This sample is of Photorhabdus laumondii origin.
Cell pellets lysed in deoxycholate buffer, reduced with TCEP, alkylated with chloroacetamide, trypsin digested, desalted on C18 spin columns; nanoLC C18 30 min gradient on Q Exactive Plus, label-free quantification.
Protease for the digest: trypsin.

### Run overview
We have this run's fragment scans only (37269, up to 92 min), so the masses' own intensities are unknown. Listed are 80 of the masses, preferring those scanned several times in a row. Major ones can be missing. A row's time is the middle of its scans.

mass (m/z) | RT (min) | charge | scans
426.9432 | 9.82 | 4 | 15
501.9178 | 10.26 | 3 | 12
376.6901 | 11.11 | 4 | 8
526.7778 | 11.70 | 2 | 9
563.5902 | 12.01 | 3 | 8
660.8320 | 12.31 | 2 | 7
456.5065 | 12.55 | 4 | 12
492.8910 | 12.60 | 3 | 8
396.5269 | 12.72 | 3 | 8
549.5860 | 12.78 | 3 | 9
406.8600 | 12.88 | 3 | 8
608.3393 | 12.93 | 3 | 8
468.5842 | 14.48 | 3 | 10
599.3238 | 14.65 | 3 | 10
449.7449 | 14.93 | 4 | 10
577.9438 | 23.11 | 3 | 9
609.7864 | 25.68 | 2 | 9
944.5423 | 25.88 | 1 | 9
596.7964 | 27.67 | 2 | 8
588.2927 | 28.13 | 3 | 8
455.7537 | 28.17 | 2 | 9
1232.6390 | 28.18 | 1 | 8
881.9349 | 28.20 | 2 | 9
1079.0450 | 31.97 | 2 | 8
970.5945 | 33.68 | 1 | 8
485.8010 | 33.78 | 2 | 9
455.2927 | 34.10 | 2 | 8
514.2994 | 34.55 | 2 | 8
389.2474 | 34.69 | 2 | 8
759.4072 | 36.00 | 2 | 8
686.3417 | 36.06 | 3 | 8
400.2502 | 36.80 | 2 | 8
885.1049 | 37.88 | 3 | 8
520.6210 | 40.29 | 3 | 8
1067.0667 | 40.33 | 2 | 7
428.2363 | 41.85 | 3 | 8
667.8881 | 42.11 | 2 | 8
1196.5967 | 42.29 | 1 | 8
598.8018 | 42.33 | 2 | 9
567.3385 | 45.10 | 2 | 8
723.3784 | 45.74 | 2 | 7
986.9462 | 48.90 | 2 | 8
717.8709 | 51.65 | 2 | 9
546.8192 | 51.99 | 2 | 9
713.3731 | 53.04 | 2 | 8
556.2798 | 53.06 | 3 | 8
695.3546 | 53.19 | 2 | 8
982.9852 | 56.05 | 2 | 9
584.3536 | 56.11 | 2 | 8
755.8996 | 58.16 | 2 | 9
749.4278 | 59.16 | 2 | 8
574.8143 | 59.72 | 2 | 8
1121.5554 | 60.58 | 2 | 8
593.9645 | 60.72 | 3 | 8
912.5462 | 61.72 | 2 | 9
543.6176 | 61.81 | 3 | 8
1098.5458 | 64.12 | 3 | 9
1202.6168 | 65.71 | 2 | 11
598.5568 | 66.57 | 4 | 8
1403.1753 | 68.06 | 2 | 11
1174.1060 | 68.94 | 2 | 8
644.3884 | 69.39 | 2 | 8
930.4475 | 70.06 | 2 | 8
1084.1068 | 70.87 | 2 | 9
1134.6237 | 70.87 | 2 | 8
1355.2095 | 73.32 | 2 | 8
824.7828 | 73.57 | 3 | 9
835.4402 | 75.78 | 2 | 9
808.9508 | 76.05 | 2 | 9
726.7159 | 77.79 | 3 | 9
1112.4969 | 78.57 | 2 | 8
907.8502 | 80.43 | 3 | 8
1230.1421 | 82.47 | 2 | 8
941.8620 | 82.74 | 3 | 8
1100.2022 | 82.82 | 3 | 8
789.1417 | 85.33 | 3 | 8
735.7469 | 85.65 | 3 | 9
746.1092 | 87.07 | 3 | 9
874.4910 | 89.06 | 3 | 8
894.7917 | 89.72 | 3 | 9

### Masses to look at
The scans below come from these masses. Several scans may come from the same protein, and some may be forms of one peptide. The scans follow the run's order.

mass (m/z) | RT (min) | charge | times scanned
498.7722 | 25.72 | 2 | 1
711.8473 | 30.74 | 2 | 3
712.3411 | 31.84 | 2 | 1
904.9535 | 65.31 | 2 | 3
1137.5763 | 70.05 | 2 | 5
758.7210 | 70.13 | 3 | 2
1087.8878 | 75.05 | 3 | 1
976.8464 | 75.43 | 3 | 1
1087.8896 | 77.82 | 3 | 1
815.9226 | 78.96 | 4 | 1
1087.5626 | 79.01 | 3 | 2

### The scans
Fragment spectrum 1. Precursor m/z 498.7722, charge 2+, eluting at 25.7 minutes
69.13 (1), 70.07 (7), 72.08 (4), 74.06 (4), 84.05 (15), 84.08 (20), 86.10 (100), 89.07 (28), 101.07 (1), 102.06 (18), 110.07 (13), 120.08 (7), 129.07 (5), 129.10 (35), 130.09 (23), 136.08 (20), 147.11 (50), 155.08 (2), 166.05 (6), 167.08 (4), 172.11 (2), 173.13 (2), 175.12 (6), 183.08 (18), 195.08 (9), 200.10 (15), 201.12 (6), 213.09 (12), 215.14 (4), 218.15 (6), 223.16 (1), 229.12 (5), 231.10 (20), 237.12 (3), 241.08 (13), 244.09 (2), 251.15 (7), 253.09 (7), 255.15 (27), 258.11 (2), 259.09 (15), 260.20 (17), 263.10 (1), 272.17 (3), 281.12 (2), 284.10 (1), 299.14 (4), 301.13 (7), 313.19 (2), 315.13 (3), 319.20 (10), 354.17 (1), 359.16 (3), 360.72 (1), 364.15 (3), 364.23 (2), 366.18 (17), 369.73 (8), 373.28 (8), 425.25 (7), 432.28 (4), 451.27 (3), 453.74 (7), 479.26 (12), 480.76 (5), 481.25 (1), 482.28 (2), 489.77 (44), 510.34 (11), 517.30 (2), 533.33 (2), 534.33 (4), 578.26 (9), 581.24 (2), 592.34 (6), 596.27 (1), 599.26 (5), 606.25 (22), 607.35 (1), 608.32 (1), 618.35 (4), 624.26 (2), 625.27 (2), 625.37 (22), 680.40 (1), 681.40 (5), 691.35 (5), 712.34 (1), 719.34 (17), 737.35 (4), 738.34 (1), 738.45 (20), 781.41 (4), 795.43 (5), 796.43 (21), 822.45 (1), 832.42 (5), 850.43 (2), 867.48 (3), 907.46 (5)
Ion assignments: y1 +K 147.11, y2 +L 260.20, y3 +L 373.28, y4 +H 510.34, y5 +D 625.37, y5^2 313.19, y6 +I 738.45, y6^2 369.73, b2 +EE 259.09, b5 +IDH 624.26, b6 +L 737.35, b7 +L 850.43, y1-18 129.10, y1-17 130.09, y6-18^2 360.72, y7-18^2 425.25, b2-18 241.08, b3-18 354.17, b5-18 606.25, b6-18 719.34, b7-18 832.42, a1 102.06, a2 231.10, a5 596.27, a7 822.45, prec-18^2 489.77, internal-ID-28 201.12, internal-HL-28 223.16, internal-ID 229.12, internal-HL 251.15, internal-DH 253.09, internal-HLL 364.23, internal-IDH 366.18, internal-IDHL 479.26, E-18 immonium 84.05, K-17 immonium 84.08, L/I immonium 86.10, H immonium 110.07, b6 M+1 738.34
Peptide call: EEIDHLLK, 99%
Looks chimeric with: AQDFTLTAK/2 at m/z 497.76, with b2 200.10, y2 218.15, b3 315.13, y3 319.20, y4 432.28, y5 533.33, y6 680.40, y7 795.43

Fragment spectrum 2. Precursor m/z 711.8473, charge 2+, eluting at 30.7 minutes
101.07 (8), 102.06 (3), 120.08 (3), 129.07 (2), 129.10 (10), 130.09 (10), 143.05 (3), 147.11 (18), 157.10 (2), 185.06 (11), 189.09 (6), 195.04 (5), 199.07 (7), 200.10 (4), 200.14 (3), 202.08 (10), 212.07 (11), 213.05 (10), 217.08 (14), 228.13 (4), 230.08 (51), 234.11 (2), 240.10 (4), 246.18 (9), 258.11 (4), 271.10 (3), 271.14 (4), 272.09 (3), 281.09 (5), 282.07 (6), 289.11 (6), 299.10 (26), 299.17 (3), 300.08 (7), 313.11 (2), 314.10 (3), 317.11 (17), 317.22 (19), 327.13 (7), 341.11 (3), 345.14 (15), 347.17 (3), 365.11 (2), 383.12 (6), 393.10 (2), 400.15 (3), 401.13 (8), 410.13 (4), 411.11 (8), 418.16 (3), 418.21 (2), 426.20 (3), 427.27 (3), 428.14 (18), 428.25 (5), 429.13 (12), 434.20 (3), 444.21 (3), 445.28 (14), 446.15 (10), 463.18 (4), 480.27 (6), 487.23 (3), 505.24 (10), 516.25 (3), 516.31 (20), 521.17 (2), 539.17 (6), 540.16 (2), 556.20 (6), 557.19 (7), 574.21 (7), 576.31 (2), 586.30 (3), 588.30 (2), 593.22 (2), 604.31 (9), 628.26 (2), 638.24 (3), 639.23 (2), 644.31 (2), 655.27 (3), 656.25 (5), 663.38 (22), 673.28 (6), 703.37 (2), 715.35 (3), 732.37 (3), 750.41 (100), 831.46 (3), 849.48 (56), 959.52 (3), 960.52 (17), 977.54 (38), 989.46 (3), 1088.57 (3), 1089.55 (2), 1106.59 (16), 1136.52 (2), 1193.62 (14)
Ion assignments: y1 +K 147.11, y2 +V 246.18, y3 +A 317.22, y4 +Q 445.28, y5 +A 516.31, y6 +F 663.38, y7 +S 750.41, y8 +V 849.48, y9 +Q 977.54, y10 +E 1106.59, y11 +S 1193.62, b2 +DN 230.08, b3 +S 317.11, b4 +E 446.15, b5 +Q 574.21, b6 +V 673.28, y1-18 129.10, y1-17 130.09, y4-18 427.27, y4-17 428.25, y9-18 959.52, y9-17 960.52, y9-18^2 480.27, y10-18 1088.57, y11-18^2 588.30, b2-18 212.07, b2-17 213.05, b3-18 299.10, b3-17 300.08, b4-18 428.14, b4-17 429.13, b5-18 556.20, b5-17 557.19, b6-18 655.27, b6-17 656.25, a2 202.08, a3 289.11, a4 418.16, internal-SE-28 189.09, internal-SE-18 199.07, internal-AQ 200.10, internal-QV-28 200.14, internal-SE 217.08, internal-QV 228.13, internal-EQ-18 240.10, internal-EQ 258.11, internal-AQA 271.14, internal-QAV 299.17, internal-SEQ-18 327.13, internal-SEQ 345.14, internal-FAQ 347.17, internal-FAQA 418.21, internal-SFAQ 434.20, internal-SEQV 444.21, Q immonium 101.07, E immonium 102.06, F immonium 120.08
Peptide call: DNSEQVSFAQAVK, 99%

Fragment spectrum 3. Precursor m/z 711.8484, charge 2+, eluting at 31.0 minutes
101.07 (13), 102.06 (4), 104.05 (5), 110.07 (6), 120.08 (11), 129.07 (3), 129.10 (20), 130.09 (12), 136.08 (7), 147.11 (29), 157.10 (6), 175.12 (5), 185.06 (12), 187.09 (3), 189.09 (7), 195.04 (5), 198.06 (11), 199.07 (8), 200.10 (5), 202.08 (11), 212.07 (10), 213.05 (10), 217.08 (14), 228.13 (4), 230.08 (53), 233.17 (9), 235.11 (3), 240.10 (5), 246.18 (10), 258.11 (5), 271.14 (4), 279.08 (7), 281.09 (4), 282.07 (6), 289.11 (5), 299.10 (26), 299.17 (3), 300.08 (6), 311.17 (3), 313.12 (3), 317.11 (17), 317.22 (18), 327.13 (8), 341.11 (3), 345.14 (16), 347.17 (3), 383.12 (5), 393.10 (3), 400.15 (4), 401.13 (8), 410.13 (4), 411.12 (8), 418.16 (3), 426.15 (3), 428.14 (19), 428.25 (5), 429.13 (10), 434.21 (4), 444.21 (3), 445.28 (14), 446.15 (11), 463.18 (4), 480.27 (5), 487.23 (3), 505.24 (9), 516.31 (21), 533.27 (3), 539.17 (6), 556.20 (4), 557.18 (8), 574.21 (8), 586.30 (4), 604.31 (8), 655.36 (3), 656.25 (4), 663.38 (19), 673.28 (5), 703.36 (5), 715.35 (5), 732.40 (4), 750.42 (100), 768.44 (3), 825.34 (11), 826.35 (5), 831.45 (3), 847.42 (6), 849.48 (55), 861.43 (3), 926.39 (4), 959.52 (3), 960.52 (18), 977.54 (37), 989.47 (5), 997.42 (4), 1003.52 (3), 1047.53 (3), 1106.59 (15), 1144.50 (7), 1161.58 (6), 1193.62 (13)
Same precursor as scan 2 and at about the same time. Recurring here: scan 2's y4, y5, y6, y7, y8, y9, y10 and y11.
Ion assignments: y1 +K 147.11, y2 +V 246.18, y3 +A 317.22, y4 +Q 445.28, y5 +A 516.31, y6 +F 663.38, y7 +S 750.42, y8 +V 849.48, y9 +Q 977.54, y10 +E 1106.59, y11 +S 1193.62, b2 +DN 230.08, b3 +S 317.11, b4 +E 446.15, b5 +Q 574.21, b6 +V 673.28, y1-18 129.10, y1-17 130.09, y4-17 428.25, y9-17 960.52, y9-18^2 480.27, b2-18 212.07, b2-17 213.05, b3-18 299.10, b3-17 300.08, b4-18 428.14, b4-17 429.13, b5-18 556.20, b5-17 557.18, b6-17 656.25, a2 202.08, a3 289.11, a4 418.16, internal-SE-28 189.09, internal-SE-18 199.07, internal-AQ 200.10, internal-SE 217.08, internal-QV 228.13, internal-SF 235.11, internal-EQ-18 240.10, internal-EQ 258.11, internal-AQA 271.14, internal-QAV 299.17, internal-SEQ-18 327.13, internal-SEQ 345.14, internal-FAQ 347.17, internal-SFAQ 434.21, internal-SEQV 444.21, Q immonium 101.07, E immonium 102.06, F immonium 120.08
Peptide call: DNSEQVSFAQAVK, 99%

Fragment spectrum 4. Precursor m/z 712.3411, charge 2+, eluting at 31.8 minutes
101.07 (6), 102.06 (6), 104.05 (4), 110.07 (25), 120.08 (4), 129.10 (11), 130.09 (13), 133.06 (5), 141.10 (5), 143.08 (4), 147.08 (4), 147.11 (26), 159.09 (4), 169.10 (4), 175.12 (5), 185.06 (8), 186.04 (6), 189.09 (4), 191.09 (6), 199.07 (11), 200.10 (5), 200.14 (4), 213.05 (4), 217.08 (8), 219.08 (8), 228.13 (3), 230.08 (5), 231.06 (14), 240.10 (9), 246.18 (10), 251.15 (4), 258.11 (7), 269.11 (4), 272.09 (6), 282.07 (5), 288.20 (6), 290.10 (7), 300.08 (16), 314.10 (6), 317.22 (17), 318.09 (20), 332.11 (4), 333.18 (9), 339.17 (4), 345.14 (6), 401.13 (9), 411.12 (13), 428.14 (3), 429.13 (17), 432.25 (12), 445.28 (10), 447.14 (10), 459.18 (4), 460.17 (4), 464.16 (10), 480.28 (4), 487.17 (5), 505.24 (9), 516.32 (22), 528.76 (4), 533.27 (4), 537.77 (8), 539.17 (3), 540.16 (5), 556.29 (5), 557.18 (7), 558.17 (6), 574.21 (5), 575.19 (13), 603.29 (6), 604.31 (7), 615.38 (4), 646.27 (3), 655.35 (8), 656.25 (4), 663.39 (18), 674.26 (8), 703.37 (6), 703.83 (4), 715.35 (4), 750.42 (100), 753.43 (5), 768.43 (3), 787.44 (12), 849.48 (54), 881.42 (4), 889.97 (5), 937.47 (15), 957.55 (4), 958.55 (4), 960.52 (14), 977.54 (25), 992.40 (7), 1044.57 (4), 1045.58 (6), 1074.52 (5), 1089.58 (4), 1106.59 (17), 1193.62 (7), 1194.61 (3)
Against scan 3, the neutral mass is about 0.99 Da heavier. The peaks in common include that scan's y4, y5, y6, y7, y8, y9, y10 and y11. Moved by the same mass: that scan's b2 to 231.06, b3 to 318.09, b4 to 447.14, b5 to 575.19, b6 to 674.26.
Ion assignments: y1 +K 147.11, y2 +V 246.18, y3 +A 317.22, y4 +Q 445.28, y5 +A 516.32, y6 +F 663.39, y7 +S 750.42, y8 +V 849.48, y9 +Q 977.54, y10 +E 1106.59, y11 +S 1193.62, b2 +DN(deam) 231.06, b3 +S 318.09, b4 +E 447.14, b5 +Q 575.19, b6 +V 674.26, y1-18 129.10, y1-17 130.09, y9-17 960.52, b2-18 213.05, b3-18 300.08, b4-18 429.13, b5-18 557.18, b5-17 558.17, b6-18 656.25, a3 290.10, a6 646.27, prec-17^2 703.83, internal-SE-28 189.09, internal-SE-18 199.07, internal-AQ 200.10, internal-QV-28 200.14, internal-SE 217.08, internal-QV 228.13, internal-EQ-18 240.10, internal-EQ 258.11, internal-N(deam)SE-18 314.10, internal-N(deam)SE 332.11, internal-SEQ 345.14, internal-N(deam)SEQ 460.17, Q immonium 101.07, E immonium 102.06, F immonium 120.08, y11 M+1 1194.61
Peptide call: DN(deam)SEQVSFAQAVK, 95%

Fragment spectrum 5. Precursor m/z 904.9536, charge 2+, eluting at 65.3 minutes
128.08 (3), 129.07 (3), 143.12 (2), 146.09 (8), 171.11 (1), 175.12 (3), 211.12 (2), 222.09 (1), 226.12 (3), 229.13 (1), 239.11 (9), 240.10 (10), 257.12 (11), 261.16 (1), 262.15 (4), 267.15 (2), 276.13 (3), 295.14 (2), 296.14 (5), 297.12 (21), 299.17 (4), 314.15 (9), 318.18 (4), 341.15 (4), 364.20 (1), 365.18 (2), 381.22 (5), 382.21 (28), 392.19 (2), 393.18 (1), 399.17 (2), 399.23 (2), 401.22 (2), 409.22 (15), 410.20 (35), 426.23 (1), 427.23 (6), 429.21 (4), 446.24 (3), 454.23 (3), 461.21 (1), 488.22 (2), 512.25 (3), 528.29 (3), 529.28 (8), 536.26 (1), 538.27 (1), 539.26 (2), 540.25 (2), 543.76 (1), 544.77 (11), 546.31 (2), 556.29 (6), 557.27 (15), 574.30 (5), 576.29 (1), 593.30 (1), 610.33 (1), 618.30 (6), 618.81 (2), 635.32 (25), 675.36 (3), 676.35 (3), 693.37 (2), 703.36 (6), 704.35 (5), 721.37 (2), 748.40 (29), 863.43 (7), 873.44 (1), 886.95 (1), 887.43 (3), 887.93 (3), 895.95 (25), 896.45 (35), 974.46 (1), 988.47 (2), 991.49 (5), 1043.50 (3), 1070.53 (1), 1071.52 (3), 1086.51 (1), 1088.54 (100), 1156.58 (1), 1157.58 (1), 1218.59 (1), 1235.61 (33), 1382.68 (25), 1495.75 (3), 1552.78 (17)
Ion assignments: y1 +R 175.12, y2 +S 262.15, y3 +F 409.22, y4 +E 538.27, y5 +P 635.32, y6 +L 748.40, y7 +D 863.43, y8 +Q 991.49, y9 +P 1088.54, y9^2 544.77, y10 +F 1235.61, y11 +F 1382.68, y12 +L 1495.75, y13 +G 1552.78, b2 +QQ 257.12, b3 +G 314.15, b4 +L 427.23, b5 +F 574.30, b6 +F 721.37, y3-17 392.19, y8-17 974.46, y9-18 1070.53, y9-17 1071.52, y9-17^2 536.26, b2-18 239.11, b2-17 240.10, b3-18 296.14, b3-17 297.12, b4-17 410.20, b5-18 556.29, b5-17 557.27, b6-18 703.36, b9-18 1043.50, b10-18 1156.58, a2 229.13, a4 399.23, a5 546.31, a6 693.37, prec-18^2 895.95, internal-GL-28 143.12, internal-GL 171.11, internal-PQ 226.12, internal-LF 261.16, internal-FF-28 267.15, internal-FF 295.14, internal-QGL 299.17, internal-GLF 318.18, internal-PQD 341.15, internal-QGLF 446.24, internal-PQDL 454.23, internal-FPQD 488.22, b6-18 M+1 704.35, prec-18^2 M+1 896.45, b10-18 M+1 1157.58
Peptide call: QQGLFFPQDLPEFSR, 99%

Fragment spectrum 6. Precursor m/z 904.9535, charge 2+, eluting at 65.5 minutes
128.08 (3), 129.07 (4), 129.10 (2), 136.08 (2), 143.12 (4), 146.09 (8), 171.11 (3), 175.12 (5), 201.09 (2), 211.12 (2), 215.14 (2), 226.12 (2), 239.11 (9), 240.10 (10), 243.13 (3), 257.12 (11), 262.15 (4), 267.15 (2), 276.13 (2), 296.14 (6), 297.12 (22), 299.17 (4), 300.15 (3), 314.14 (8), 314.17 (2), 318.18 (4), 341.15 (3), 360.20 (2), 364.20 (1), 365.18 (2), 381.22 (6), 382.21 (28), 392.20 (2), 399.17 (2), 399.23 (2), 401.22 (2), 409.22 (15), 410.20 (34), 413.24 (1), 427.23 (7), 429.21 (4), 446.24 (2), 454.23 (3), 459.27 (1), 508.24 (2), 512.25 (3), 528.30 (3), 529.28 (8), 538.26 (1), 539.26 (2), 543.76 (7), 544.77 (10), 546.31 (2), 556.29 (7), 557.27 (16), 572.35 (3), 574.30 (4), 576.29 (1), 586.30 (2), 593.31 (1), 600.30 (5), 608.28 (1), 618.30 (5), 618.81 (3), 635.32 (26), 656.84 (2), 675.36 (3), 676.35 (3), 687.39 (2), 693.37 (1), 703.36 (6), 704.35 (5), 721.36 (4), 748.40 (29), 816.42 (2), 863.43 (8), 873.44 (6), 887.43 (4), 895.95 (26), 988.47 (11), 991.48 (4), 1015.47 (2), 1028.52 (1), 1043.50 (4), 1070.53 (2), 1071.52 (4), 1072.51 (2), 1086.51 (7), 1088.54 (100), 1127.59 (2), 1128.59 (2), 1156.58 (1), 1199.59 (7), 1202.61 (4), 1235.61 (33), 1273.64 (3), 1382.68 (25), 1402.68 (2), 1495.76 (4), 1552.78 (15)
The same precursor as scan 5 and at about the same time. The peaks in common include that scan's y7, y8, y9, y9^2, y10, y11, y12 and y13.
Ion assignments: y1 +R 175.12, y2 +S 262.15, y3 +F 409.22, y4 +E 538.26, y5 +P 635.32, y6 +L 748.40, y7 +D 863.43, y8 +Q 991.48, y9 +P 1088.54, y9^2 544.77, y10 +F 1235.61, y11 +F 1382.68, y12 +L 1495.76, y13 +G 1552.78, b2 +QQ 257.12, b3 +G 314.14, b4 +L 427.23, b5 +F 574.30, b6 +F 721.36, y3-17 392.20, y9-18 1070.53, y9-17 1071.52, b2-18 239.11, b2-17 240.10, b3-18 296.14, b3-17 297.12, b4-17 410.20, b5-18 556.29, b5-17 557.27, b6-18 703.36, b9-18 1043.50, b10-18 1156.58, a4 399.23, a5 546.31, a6 693.37, prec-18^2 895.95, internal-GL-28 143.12, internal-GL 171.11, internal-PQ 226.12, internal-QGL 299.17, internal-GLF 318.18, internal-PQD 341.15, internal-QGLF 446.24, internal-PQDL 454.23, b6-18 M+1 704.35, y9-17 M+1 1072.51
Peptide call: QQGLFFPQDLPEFSR, 99%

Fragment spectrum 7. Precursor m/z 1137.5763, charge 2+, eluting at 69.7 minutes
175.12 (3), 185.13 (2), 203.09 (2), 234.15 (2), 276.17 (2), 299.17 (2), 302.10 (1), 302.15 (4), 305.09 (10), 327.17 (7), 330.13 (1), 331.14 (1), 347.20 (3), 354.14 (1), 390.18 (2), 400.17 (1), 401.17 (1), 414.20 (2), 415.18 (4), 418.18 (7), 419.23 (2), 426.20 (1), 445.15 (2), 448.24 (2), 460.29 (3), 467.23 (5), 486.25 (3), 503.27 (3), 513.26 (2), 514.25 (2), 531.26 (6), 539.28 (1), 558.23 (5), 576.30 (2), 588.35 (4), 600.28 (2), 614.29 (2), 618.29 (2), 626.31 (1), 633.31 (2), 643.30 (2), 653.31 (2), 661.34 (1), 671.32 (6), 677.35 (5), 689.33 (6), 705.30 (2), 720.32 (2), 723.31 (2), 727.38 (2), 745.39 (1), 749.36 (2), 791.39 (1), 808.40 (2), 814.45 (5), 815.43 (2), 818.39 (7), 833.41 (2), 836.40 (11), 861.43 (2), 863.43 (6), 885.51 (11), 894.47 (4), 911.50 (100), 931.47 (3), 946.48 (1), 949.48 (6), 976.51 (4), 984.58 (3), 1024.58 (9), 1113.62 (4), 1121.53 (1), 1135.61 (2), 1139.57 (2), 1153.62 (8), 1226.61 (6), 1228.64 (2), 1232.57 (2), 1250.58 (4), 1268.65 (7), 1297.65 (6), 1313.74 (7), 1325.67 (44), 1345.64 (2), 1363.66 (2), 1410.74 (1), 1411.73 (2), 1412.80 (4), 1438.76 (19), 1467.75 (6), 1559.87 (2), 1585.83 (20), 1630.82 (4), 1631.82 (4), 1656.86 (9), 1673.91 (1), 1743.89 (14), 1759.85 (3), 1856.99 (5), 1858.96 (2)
Ion assignments: y1 +R 175.12, y2 +T 276.17, y4 +LA 460.29, y5 +Q 588.35, y7 +PE 814.45, y8 +P 911.50, y9 +I 1024.58, y10 +E 1153.62, y11 +D 1268.65, y12 +G 1325.67, y13 +I 1438.76, y14 +F 1585.83, y15 +A 1656.86, y16 +S 1743.89, y17 +L 1856.99, b3 +SGC(cam) 305.09, b4 +I 418.18, b5 +L 531.26, b6 +S 618.29, b7 +A 689.33, b8 +F 836.40, b9 +I 949.48, b11 +GD 1121.53, b12 +E 1250.58, b13 +I 1363.66, y8-17 894.47, y10-18 1135.61, b4-18 400.17, b5-18 513.26, b6-18 600.28, b7-18 671.32, b8-18 818.39, b9-18 931.47, b12-18 1232.57, b13-18 1345.64, a4 390.18, a5 503.27, a7 661.34, a8 808.40, internal-LA 185.13, internal-GDE 302.10, internal-GC(cam)I 331.14, internal-IGDE 415.18, internal-LSAF 419.23, internal-PEQLA 539.28
Peptide call: SGC(cam)ILSAFIGDEIPPEQLATR, 99%

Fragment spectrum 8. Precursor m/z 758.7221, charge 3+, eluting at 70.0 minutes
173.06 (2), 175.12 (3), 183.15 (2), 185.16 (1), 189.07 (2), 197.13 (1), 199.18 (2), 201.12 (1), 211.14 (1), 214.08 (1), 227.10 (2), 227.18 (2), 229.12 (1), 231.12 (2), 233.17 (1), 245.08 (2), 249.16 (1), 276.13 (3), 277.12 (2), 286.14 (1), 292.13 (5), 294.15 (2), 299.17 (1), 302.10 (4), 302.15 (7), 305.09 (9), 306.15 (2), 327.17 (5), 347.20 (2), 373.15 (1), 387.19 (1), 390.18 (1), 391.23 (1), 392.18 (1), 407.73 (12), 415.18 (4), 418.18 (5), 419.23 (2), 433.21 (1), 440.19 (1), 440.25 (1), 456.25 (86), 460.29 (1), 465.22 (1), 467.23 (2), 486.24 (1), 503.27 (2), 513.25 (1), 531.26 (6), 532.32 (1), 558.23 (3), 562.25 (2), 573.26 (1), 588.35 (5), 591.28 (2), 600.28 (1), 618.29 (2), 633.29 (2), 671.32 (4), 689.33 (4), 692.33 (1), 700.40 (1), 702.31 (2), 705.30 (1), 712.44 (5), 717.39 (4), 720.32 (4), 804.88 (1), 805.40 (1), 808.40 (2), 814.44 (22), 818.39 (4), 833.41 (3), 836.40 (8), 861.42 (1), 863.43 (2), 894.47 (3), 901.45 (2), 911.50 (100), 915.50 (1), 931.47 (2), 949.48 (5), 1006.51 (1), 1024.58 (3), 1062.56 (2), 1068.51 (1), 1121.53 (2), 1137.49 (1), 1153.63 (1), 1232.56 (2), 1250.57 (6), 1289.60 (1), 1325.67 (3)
The same neutral mass as scan 7, in a different charge state and at about the same time. Shared peaks include scan 7's y1, y4, y5, y7, y8, y9, y10 and y12.
Ion assignments: y1 +R 175.12, y3 +AT 347.20, y4 +L 460.29, y5 +Q 588.35, y6 +E 717.39, y7 +P 814.44, y7^2 407.73, y8 +P 911.50, y8^2 456.25, y9 +I 1024.58, y10 +E 1153.63, y12 +GD 1325.67, b3 +SGC(cam) 305.09, b4 +I 418.18, b5 +L 531.26, b6 +S 618.29, b7 +A 689.33, b8 +F 836.40, b9 +I 949.48, b10 +G 1006.51, b11 +D 1121.53, b12 +E 1250.57, y8-17 894.47, b5-18 513.25, b6-18 600.28, b7-18 671.32, b8-18 818.39, b9-18 931.47, b12-18 1232.56, a4 390.18, a5 503.27, a8 808.40, internal-GD 173.06, internal-IP-28 183.15, internal-IL-28 199.18, internal-LS 201.12, internal-IP 211.14, internal-PE 227.10, internal-IL 227.18, internal-DE 245.08, internal-IGD 286.14, internal-GDE 302.10, internal-SAF 306.15, internal-IGDE 415.18, internal-LSAF 419.23, internal-FIGD 433.21
Peptide call: SGC(cam)ILSAFIGDEIPPEQLATR, 99%

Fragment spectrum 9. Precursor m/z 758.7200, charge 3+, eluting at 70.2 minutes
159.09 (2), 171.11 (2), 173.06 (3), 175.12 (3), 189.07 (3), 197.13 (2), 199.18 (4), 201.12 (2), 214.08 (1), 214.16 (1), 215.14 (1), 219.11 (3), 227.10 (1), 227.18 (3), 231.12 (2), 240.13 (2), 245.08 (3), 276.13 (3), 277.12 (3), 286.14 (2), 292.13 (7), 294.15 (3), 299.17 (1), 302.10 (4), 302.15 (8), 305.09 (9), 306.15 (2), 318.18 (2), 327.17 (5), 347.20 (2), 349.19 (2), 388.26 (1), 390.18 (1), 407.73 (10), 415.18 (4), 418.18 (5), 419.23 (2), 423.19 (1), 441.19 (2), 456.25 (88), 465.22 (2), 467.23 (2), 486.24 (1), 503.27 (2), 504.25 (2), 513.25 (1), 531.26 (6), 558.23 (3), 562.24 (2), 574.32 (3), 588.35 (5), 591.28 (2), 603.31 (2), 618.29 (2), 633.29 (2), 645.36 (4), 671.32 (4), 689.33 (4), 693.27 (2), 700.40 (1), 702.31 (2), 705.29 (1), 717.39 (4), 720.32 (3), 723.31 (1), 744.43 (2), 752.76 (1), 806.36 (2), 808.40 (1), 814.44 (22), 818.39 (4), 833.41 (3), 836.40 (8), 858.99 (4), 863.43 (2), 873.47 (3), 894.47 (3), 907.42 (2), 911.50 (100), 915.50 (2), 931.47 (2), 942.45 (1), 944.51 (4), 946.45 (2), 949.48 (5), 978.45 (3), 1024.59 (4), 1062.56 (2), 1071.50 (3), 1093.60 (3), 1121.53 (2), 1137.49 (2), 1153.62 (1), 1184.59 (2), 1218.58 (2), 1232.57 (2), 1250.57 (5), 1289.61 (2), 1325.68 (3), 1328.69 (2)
The same neutral mass as scan 7, at another charge. Recurring here: that scan's b12, y1, y5, y7, y8, y9, y10 and y12.
Ion assignments: y1 +R 175.12, y3 +AT 347.20, y5 +QL 588.35, y6 +E 717.39, y7 +P 814.44, y7^2 407.73, y8 +P 911.50, y8^2 456.25, y9 +I 1024.59, y10 +E 1153.62, y12 +GD 1325.68, b3 +SGC(cam) 305.09, b4 +I 418.18, b5 +L 531.26, b6 +S 618.29, b7 +A 689.33, b8 +F 836.40, b9 +I 949.48, b11 +GD 1121.53, b12 +E 1250.57, y8-17 894.47, b5-18 513.25, b7-18 671.32, b8-18 818.39, b9-18 931.47, b12-18 1232.57, a4 390.18, a5 503.27, a8 808.40, internal-IG 171.11, internal-GD 173.06, internal-IL-28 199.18, internal-LS 201.12, internal-AF 219.11, internal-PE 227.10, internal-IL 227.18, internal-DE 245.08, internal-IGD 286.14, internal-GDE 302.10, internal-SAF 306.15, internal-FIG 318.18, internal-IGDE 415.18, internal-LSAF 419.23
Peptide call: SGC(cam)ILSAFIGDEIPPEQLATR, 99%

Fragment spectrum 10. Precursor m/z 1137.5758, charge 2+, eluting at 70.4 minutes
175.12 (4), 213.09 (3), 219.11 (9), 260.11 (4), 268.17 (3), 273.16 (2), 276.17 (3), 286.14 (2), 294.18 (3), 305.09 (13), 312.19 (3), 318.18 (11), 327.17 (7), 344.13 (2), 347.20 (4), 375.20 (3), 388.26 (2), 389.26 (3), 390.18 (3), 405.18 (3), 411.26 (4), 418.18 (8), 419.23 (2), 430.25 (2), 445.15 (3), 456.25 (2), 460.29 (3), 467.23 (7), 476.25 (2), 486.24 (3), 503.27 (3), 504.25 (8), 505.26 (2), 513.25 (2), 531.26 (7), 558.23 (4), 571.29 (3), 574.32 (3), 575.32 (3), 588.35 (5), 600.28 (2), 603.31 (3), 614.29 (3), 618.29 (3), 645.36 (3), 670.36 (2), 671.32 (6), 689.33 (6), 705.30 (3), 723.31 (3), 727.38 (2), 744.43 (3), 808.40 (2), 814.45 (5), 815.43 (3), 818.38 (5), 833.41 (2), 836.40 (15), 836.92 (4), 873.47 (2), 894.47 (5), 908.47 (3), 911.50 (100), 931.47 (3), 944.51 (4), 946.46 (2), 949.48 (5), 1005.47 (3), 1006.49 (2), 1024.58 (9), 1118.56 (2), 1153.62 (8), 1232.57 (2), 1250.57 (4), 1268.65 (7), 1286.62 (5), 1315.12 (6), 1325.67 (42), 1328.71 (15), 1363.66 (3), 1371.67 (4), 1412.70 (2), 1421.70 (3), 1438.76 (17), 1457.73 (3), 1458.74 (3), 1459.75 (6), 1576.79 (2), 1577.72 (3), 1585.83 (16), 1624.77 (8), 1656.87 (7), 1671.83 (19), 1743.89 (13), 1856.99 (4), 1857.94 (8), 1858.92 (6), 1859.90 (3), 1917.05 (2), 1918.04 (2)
Same precursor as scan 7. The peaks in common include scan 7's y10, y11, y12, y13, y14, y15, y16 and y17.
Ion assignments: y1 +R 175.12, y2 +T 276.17, y3 +A 347.20, y4 +L 460.29, y5 +Q 588.35, y7 +PE 814.45, y8 +P 911.50, y9 +I 1024.58, y10 +E 1153.62, y11 +D 1268.65, y12 +G 1325.67, y13 +I 1438.76, y14 +F 1585.83, y15 +A 1656.87, y16 +S 1743.89, y17 +L 1856.99, b3 +SGC(cam) 305.09, b4 +I 418.18, b5 +L 531.26, b6 +S 618.29, b7 +A 689.33, b8 +F 836.40, b9 +I 949.48, b12 +GDE 1250.57, b13 +I 1363.66, y8-17 894.47, b5-18 513.25, b6-18 600.28, b7-18 671.32, b8-18 818.38, b9-18 931.47, b12-18 1232.57, a4 390.18, a5 503.27, a8 808.40, internal-AF 219.11, internal-IGD 286.14, internal-FIG 318.18, internal-LSAF 419.23
Peptide call: SGC(cam)ILSAFIGDEIPPEQLATR, 99%

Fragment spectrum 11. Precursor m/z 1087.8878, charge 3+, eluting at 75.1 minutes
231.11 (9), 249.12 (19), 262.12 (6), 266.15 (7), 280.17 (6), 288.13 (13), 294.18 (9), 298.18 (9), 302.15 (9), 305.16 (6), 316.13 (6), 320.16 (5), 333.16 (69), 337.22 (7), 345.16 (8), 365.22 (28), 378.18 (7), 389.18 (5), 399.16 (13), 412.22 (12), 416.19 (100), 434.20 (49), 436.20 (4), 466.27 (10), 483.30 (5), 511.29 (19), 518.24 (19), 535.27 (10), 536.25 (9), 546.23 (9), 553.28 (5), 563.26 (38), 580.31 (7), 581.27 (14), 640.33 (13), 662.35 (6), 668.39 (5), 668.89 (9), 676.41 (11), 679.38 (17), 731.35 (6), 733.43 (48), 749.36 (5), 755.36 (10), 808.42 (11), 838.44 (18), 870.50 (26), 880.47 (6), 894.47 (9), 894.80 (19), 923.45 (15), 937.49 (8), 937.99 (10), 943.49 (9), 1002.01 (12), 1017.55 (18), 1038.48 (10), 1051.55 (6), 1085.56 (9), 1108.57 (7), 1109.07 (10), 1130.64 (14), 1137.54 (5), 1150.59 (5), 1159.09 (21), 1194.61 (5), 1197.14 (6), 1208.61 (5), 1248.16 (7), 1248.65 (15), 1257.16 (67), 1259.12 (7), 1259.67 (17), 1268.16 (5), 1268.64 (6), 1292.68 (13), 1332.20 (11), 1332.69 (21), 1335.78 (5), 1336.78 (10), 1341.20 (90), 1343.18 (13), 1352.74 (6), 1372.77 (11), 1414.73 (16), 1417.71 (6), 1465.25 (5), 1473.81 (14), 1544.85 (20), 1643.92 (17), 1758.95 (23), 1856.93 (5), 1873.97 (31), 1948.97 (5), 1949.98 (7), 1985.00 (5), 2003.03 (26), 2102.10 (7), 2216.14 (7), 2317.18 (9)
Ion assignments: y2 +FK 294.18, y3 +A 365.22, y6 +PTL 676.41, y7 +G 733.43, y9 +FH 1017.55, y10 +L 1130.64, y12 +LE 1372.77, y13 +T 1473.81, y14 +A 1544.85, y15 +V 1643.92, y16 +D 1758.95, y17 +N(deam) 1873.97, y17^2 937.49, y18^2 +E 1002.01, y19 +V 2102.10, y19^2 1051.55, y20 +N 2216.14, y20^2 1108.57, y21 +T 2317.18, y21^2 1159.09, y23^2 +PV 1257.16, y24^2 +A 1292.68, y25^2 +P 1341.20, y26^2 +F 1414.73, y27^2 +T 1465.25, b3 +NAF 333.16, b4 +T 434.20, b5 +F 581.27, b7 +PA 749.36, y17-17 1856.93, y21-17^2 1150.59, y23-18^2 1248.16, y23-17^2 1248.65, y25-18^2 1332.20, y25-17^2 1332.69, b3-17 316.13, b4-18 416.19, b5-18 563.26, b7-18 731.35, a3 305.16, a5 553.28, internal-FT-18 231.11, internal-FT 249.12, internal-PAP 266.15, internal-PVT-18 280.17, internal-PVT 298.18, internal-AFT-18 302.15, internal-AFT 320.16, internal-PVTN 412.22, internal-PAPVT 466.27, internal-PVTNV 511.29, internal-PAPVTN 580.31, internal-PVTNVE 640.33, y17^2 M+1 937.99, y20^2 M+1 1109.07
Peptide call: NAFTFPAPVTNVEN(deam)DVATLELFHGPTLAFK, 95%

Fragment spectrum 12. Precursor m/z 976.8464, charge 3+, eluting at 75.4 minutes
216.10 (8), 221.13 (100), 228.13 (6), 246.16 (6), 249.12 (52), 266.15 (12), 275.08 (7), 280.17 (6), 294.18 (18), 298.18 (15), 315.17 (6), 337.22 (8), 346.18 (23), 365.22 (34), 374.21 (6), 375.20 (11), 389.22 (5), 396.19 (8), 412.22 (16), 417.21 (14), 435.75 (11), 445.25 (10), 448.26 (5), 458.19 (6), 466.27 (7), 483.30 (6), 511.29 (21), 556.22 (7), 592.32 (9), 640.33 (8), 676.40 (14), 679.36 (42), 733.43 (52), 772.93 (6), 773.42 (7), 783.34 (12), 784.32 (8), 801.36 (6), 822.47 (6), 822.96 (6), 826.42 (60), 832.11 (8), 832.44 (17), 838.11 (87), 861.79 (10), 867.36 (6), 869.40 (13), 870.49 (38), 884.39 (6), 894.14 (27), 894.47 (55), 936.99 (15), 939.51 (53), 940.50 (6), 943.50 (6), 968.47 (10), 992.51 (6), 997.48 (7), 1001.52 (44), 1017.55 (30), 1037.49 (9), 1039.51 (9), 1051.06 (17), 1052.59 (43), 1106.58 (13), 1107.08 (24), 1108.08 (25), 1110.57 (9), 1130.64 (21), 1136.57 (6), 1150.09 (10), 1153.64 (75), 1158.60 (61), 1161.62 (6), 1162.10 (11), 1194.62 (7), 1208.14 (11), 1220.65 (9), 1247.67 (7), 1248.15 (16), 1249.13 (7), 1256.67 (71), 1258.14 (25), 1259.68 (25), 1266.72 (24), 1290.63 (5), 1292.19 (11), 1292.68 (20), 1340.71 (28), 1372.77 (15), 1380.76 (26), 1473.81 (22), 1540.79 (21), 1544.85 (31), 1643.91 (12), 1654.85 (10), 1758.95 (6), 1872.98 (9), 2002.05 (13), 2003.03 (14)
Relative to scan 11, this peptide measures about 333.12 Da lighter. Recurring here: scan 11's y7, y9, y10, y12, y13, y14, y15 and y16.
Ion assignments: y2 +FK 294.18, y3 +A 365.22, y6 +PTL 676.40, y7 +G 733.43, y8 +H 870.49, y8^2 435.75, y9 +F 1017.55, y10 +L 1130.64, y11 +E 1259.68, y12 +L 1372.77, y13 +T 1473.81, y14 +A 1544.85, y14^2 772.93, y15 +V 1643.91, y15^2 822.47, y16 +D 1758.95, y17 +N 1872.98, y17^2 936.99, y18 +E 2002.05, y18^2 1001.52, y19^2 +V 1051.06, y20^2 +N 1108.08, y21^2 +T 1158.60, y22^2 +V 1208.14, y23^2 +P 1256.67, y24^2 +A 1292.19, y24^3 861.79, y25^2 +P 1340.71, y25^3 894.14, b2 +TF 249.12, b3 +P 346.18, b4 +A 417.21, y18-18^2 992.51, y21-17^2 1150.09, y23-17^2 1248.15, b10-17 1039.51, a2 221.13, a4 389.22, internal-TN 216.10, internal-PAP 266.15, internal-PVT-18 280.17, internal-PVT 298.18, internal-VTN 315.17, internal-PVTN 412.22, internal-VEND 458.19, internal-PAPVT 466.27, internal-PVTNV 511.29, internal-PVTNVE 640.33, y15^2 M+1 822.96, y25^3 M+1 894.47, y24^2 M+1 1292.68, y18 M+1 2003.03
Peptide call: TFPAPVTNVENDVATLELFHGPTLAFK, 99%

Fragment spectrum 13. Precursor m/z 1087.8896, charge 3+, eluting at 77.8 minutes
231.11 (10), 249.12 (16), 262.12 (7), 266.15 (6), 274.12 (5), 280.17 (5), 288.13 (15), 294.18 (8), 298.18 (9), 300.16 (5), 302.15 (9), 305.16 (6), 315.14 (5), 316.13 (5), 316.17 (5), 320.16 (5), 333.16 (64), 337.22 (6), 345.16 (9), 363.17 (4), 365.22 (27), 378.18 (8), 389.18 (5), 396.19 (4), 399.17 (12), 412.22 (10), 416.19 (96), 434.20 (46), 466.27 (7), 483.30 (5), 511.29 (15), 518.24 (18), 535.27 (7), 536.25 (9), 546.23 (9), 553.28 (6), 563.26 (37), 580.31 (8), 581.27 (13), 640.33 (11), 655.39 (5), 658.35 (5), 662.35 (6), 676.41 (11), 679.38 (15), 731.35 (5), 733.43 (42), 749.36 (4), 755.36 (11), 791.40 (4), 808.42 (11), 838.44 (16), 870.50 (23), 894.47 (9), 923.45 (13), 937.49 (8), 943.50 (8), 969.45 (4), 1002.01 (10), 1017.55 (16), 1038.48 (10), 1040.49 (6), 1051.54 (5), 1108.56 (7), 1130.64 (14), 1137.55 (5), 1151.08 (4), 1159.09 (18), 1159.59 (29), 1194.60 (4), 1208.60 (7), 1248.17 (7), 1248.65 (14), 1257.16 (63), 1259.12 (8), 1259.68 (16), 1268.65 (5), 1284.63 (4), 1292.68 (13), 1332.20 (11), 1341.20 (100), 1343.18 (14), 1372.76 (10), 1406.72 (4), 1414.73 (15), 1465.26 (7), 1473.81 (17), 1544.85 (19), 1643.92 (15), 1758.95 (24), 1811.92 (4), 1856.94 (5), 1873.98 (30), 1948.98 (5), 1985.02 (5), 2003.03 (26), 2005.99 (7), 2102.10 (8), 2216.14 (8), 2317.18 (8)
Same precursor as scan 11, but 3 min later. Recurring here: scan 11's y20^2, y21, y21^2, y23^2, y24^2, y25^2, y26^2 and y27^2.
Ion assignments: y2 +FK 294.18, y3 +A 365.22, y6 +PTL 676.41, y7 +G 733.43, y9 +FH 1017.55, y10 +L 1130.64, y12 +LE 1372.76, y13 +T 1473.81, y14 +A 1544.85, y15 +V 1643.92, y16 +D 1758.95, y17 +N(deam) 1873.98, y17^2 937.49, y18^2 +E 1002.01, y19 +V 2102.10, y19^2 1051.54, y20 +N 2216.14, y20^2 1108.56, y21 +T 2317.18, y21^2 1159.09, y23^2 +PV 1257.16, y24^2 +A 1292.68, y25^2 +P 1341.20, y26^2 +F 1414.73, y27^2 +T 1465.26, b3 +NAF 333.16, b4 +T 434.20, b5 +F 581.27, b7 +PA 749.36, y17-17 1856.94, y23-17^2 1248.65, y25-18^2 1332.20, b3-18 315.14, b3-17 316.13, b4-18 416.19, b5-18 563.26, b7-18 731.35, b24-18^2 1284.63, a3 305.16, a5 553.28, internal-FT-18 231.11, internal-FT 249.12, internal-PAP 266.15, internal-PVT-18 280.17, internal-PVT 298.18, internal-AFT-18 302.15, internal-FPA 316.17, internal-AFT 320.16, internal-FTF-18 378.18, internal-FTF 396.19, internal-PVTN 412.22, internal-PAPVT 466.27, internal-PVTNV 511.29, internal-PAPVTN 580.31, internal-PVTNVE 640.33, y21^2 M+1 1159.59
Peptide call: NAFTFPAPVTNVEN(deam)DVATLELFHGPTLAFK, 98%

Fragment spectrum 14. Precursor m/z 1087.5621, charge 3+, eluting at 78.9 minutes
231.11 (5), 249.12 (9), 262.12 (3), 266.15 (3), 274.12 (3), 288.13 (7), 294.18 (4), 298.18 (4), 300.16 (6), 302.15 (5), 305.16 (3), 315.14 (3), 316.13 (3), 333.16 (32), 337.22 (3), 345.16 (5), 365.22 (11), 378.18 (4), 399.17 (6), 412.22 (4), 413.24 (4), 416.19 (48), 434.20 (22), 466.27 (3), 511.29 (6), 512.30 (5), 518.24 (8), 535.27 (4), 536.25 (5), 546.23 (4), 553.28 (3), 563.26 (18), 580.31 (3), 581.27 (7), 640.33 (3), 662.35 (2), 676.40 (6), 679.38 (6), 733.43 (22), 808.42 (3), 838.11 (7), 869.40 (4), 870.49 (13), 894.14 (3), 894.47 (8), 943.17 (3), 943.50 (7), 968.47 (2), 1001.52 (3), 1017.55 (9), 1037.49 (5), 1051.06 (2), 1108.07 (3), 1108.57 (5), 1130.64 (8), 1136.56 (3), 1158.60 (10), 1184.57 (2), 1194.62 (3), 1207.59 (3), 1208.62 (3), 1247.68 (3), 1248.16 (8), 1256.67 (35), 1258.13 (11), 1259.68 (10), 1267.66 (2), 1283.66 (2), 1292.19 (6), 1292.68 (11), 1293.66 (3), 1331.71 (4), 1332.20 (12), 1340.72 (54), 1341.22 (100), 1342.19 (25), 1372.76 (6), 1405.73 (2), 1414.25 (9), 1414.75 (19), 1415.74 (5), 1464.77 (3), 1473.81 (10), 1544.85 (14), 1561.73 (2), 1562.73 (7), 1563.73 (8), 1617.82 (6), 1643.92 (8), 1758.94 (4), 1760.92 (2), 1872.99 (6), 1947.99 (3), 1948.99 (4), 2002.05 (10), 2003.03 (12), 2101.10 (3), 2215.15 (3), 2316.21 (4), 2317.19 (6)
Against scan 11, this peptide measures about 0.98 Da lighter. The peaks in common include that scan's y7, y9, y10, y12, y13, y14, y15 and y16. Shifted by that mass, divided by the ion's charge: that scan's y17 to 1872.99, y18^2 to 1001.52, y19 to 2101.10, y19^2 to 1051.06, y20 to 2215.15.
Ion assignments: y2 +FK 294.18, y3 +A 365.22, y6 +PTL 676.40, y7 +G 733.43, y8 +H 870.49, y9 +F 1017.55, y10 +L 1130.64, y12 +LE 1372.76, y13 +T 1473.81, y14 +A 1544.85, y15 +V 1643.92, y16 +D 1758.94, y17 +N 1872.99, y18^2 +E 1001.52, y19 +V 2101.10, y19^2 1051.06, y20 +N 2215.15, y20^2 1108.07, y21 +T 2316.21, y21^2 1158.60, y23^2 +PV 1256.67, y24^2 +A 1292.19, y25^2 +P 1340.72, y26^2 +F 1414.25, y27^2 +T 1464.77, b3 +NAF 333.16, b4 +T 434.20, b5 +F 581.27, y23-17^2 1248.16, y24-17^2 1283.66, y25-18^2 1331.71, y25-17^2 1332.20, y26-17^2 1405.73, b3-17 316.13, b4-18 416.19, b5-18 563.26, a3 305.16, a5 553.28, internal-FT-18 231.11, internal-FT 249.12, internal-PAP 266.15, internal-PVT 298.18, internal-PVTN 412.22, internal-PAPVT 466.27, internal-PVTNV 511.29, internal-PAPVTN 580.31, internal-PVTNVE 640.33, y20^2 M+1 1108.57, y24^2 M+1 1292.68, y25^2 M+1 1341.22, y26^2 M+1 1414.75, y21 M+1 2317.19
Peptide call: NAFTFPAPVTNVENDVATLELFHGPTLAFK, 99%

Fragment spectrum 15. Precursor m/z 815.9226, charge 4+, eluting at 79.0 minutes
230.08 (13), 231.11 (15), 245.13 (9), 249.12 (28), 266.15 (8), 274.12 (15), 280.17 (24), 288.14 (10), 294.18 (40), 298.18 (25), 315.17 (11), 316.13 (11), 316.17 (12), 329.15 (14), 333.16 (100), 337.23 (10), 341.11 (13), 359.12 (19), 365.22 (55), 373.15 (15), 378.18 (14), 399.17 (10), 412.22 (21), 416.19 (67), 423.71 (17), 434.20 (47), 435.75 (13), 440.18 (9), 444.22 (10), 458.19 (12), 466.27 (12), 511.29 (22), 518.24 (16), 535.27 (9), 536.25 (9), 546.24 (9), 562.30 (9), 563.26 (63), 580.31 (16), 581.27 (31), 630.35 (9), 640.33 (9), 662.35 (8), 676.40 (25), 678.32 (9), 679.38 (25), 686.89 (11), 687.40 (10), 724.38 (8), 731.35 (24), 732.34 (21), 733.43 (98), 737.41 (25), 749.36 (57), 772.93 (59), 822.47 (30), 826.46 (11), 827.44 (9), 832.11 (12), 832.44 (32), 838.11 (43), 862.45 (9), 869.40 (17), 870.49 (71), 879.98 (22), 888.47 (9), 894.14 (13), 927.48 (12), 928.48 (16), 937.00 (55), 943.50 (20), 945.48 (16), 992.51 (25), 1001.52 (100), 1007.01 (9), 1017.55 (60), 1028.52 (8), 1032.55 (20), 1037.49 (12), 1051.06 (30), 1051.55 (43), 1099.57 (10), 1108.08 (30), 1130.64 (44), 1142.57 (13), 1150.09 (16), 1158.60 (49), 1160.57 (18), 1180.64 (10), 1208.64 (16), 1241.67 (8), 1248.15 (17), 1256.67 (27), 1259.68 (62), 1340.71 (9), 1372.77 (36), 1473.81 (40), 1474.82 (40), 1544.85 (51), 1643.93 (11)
The same neutral mass as scan 14, in a different charge state and at about the same time. The peaks in common include scan 14's y14, y15, y18^2, y19^2, y20^2, y21^2, y23^2 and y25^2.
Ion assignments: y2 +FK 294.18, y3 +A 365.22, y6 +PTL 676.40, y7 +G 733.43, y8 +H 870.49, y8^2 435.75, y9 +F 1017.55, y10 +L 1130.64, y12 +LE 1372.77, y12^2 686.89, y13 +T 1473.81, y13^2 737.41, y14 +A 1544.85, y14^2 772.93, y15 +V 1643.93, y15^2 822.47, y16^2 +D 879.98, y17^2 +N 937.00, y18^2 +E 1001.52, y19^2 +V 1051.06, y20^2 +N 1108.08, y21^2 +T 1158.60, y23^2 +PV 1256.67, y23^3 838.11, y25^2 +PA 1340.71, y25^3 894.14, b3 +NAF 333.16, b4 +T 434.20, b5 +F 581.27, b6 +P 678.32, b7 +A 749.36, b9 +PV 945.48, b11 +TN 1160.57, y18-18^2 992.51, y20-17^2 1099.57, y21-17^2 1150.09, y23-17^2 1248.15, b3-17 316.13, b4-18 416.19, b5-18 563.26, b7-18 731.35, b7-17 732.34, b9-18 927.48, b10-18 1028.52, b11-18 1142.57, internal-ND 230.08, internal-FT-18 231.11, internal-FP 245.13, internal-FT 249.12, internal-PAP 266.15, internal-PVT-18 280.17, internal-PVT 298.18, internal-VTN 315.17, internal-FPA 316.17, internal-NDV 329.15, internal-END-18 341.11, internal-END 359.12, internal-PVTN 412.22, internal-VEND 458.19, internal-PAPVT 466.27, internal-PVTNV 511.29, internal-PAPVTN 580.31, internal-PVTNVE 640.33, y12^2 M+1 687.40, y19^2 M+1 1051.55, y13 M+1 1474.82
Peptide call: NAFTFPAPVTNVENDVATLELFHGPTLAFK, 99%

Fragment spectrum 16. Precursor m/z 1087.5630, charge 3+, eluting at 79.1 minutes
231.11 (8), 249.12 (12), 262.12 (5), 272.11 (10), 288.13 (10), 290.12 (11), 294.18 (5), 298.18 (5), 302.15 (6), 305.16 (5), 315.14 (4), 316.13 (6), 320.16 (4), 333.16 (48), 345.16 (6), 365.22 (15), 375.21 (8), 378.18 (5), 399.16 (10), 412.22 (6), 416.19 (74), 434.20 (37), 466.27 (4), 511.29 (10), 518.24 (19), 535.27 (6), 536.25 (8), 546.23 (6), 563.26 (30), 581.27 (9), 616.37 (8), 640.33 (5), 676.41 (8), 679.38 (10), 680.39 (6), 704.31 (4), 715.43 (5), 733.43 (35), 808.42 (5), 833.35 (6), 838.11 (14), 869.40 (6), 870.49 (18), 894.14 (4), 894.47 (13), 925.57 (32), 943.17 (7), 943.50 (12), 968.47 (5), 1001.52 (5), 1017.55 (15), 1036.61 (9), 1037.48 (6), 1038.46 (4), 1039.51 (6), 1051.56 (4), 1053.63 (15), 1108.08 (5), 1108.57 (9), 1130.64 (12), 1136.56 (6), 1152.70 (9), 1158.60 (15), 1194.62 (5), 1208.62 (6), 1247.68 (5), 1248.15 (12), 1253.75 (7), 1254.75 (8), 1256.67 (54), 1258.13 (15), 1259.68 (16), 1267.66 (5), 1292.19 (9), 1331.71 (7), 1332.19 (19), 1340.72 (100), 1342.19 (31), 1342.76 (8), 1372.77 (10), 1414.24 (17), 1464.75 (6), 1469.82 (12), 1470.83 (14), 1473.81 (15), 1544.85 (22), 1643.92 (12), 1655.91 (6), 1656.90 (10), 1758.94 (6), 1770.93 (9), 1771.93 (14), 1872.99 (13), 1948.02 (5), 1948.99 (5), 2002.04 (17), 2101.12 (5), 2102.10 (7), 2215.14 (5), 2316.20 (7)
Same precursor as scan 14 and at about the same time. The peaks in common include that scan's y20^2, y21, y21^2, y23^2, y24^2, y25^2, y26^2 and y27^2.
Ion assignments: y2 +FK 294.18, y3 +A 365.22, y6 +PTL 676.41, y7 +G 733.43, y8 +H 870.49, y9 +F 1017.55, y10 +L 1130.64, y12 +LE 1372.77, y13 +T 1473.81, y14 +A 1544.85, y15 +V 1643.92, y16 +D 1758.94, y17 +N 1872.99, y18^2 +E 1001.52, y19 +V 2101.12, y20 +N 2215.14, y20^2 1108.08, y21 +T 2316.20, y21^2 1158.60, y23^2 +PV 1256.67, y24^2 +A 1292.19, y25^2 +P 1340.72, y26^2 +F 1414.24, y27^2 +T 1464.75, b3 +NAF 333.16, b4 +T 434.20, b5 +F 581.27, y23-17^2 1248.15, y25-18^2 1331.71, y25-17^2 1332.19, b3-18 315.14, b3-17 316.13, b4-18 416.19, b5-18 563.26, a3 305.16, internal-FT-18 231.11, internal-FT 249.12, internal-PVT 298.18, internal-AFT-18 302.15, internal-AFT 320.16, internal-PVTN 412.22, internal-PAPVT 466.27, internal-PVTNV 511.29, internal-PVTNVE 640.33, y20^2 M+1 1108.57, y19 M+1 2102.10
Peptide call: NAFTFPAPVTNVENDVATLELFHGPTLAFK, 99%
Looks chimeric with: MSAIDWESTVQPLVEQLVK/2 at m/z 1087.07, with b3 290.12, b5 518.24, y5 616.37, b6 704.31, y6 715.43, b7 833.35, y8 925.57, y9 1053.63, y10 1152.70, y11 1253.75, y13 1469.82, y14 1655.91, y15 1770.93

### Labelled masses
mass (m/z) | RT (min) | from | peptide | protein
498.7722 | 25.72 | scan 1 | EEIDHLLK | thrC
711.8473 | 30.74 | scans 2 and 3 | DNSEQVSFAQAVK | thrC
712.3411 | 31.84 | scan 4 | DN(deam)SEQVSFAQAVK | thrC
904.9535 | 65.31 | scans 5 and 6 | QQGLFFPQDLPEFSR | thrC
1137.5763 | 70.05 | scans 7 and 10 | SGC(cam)ILSAFIGDEIPPEQLATR | thrC
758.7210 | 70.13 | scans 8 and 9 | SGC(cam)ILSAFIGDEIPPEQLATR | thrC
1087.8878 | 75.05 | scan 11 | NAFTFPAPVTNVEN(deam)DVATLELFHGPTLAFK | thrC
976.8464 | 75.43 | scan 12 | TFPAPVTNVENDVATLELFHGPTLAFK | thrC
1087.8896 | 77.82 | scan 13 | NAFTFPAPVTNVEN(deam)DVATLELFHGPTLAFK | thrC
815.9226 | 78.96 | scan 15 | NAFTFPAPVTNVENDVATLELFHGPTLAFK | thrC
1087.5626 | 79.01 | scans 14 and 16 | NAFTFPAPVTNVENDVATLELFHGPTLAFK | thrC

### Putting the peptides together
- Scans 1, 2, 3, 4, 5, 6, 7, 8, 9, 10, 11, 12, 13, 14, 15 and 16: 6 peptides of Threonine synthase (thrC, A0A6L9JS78). These scans cover residues 8-20, 26-48, 55-75 and 78-107 of its 432 residues.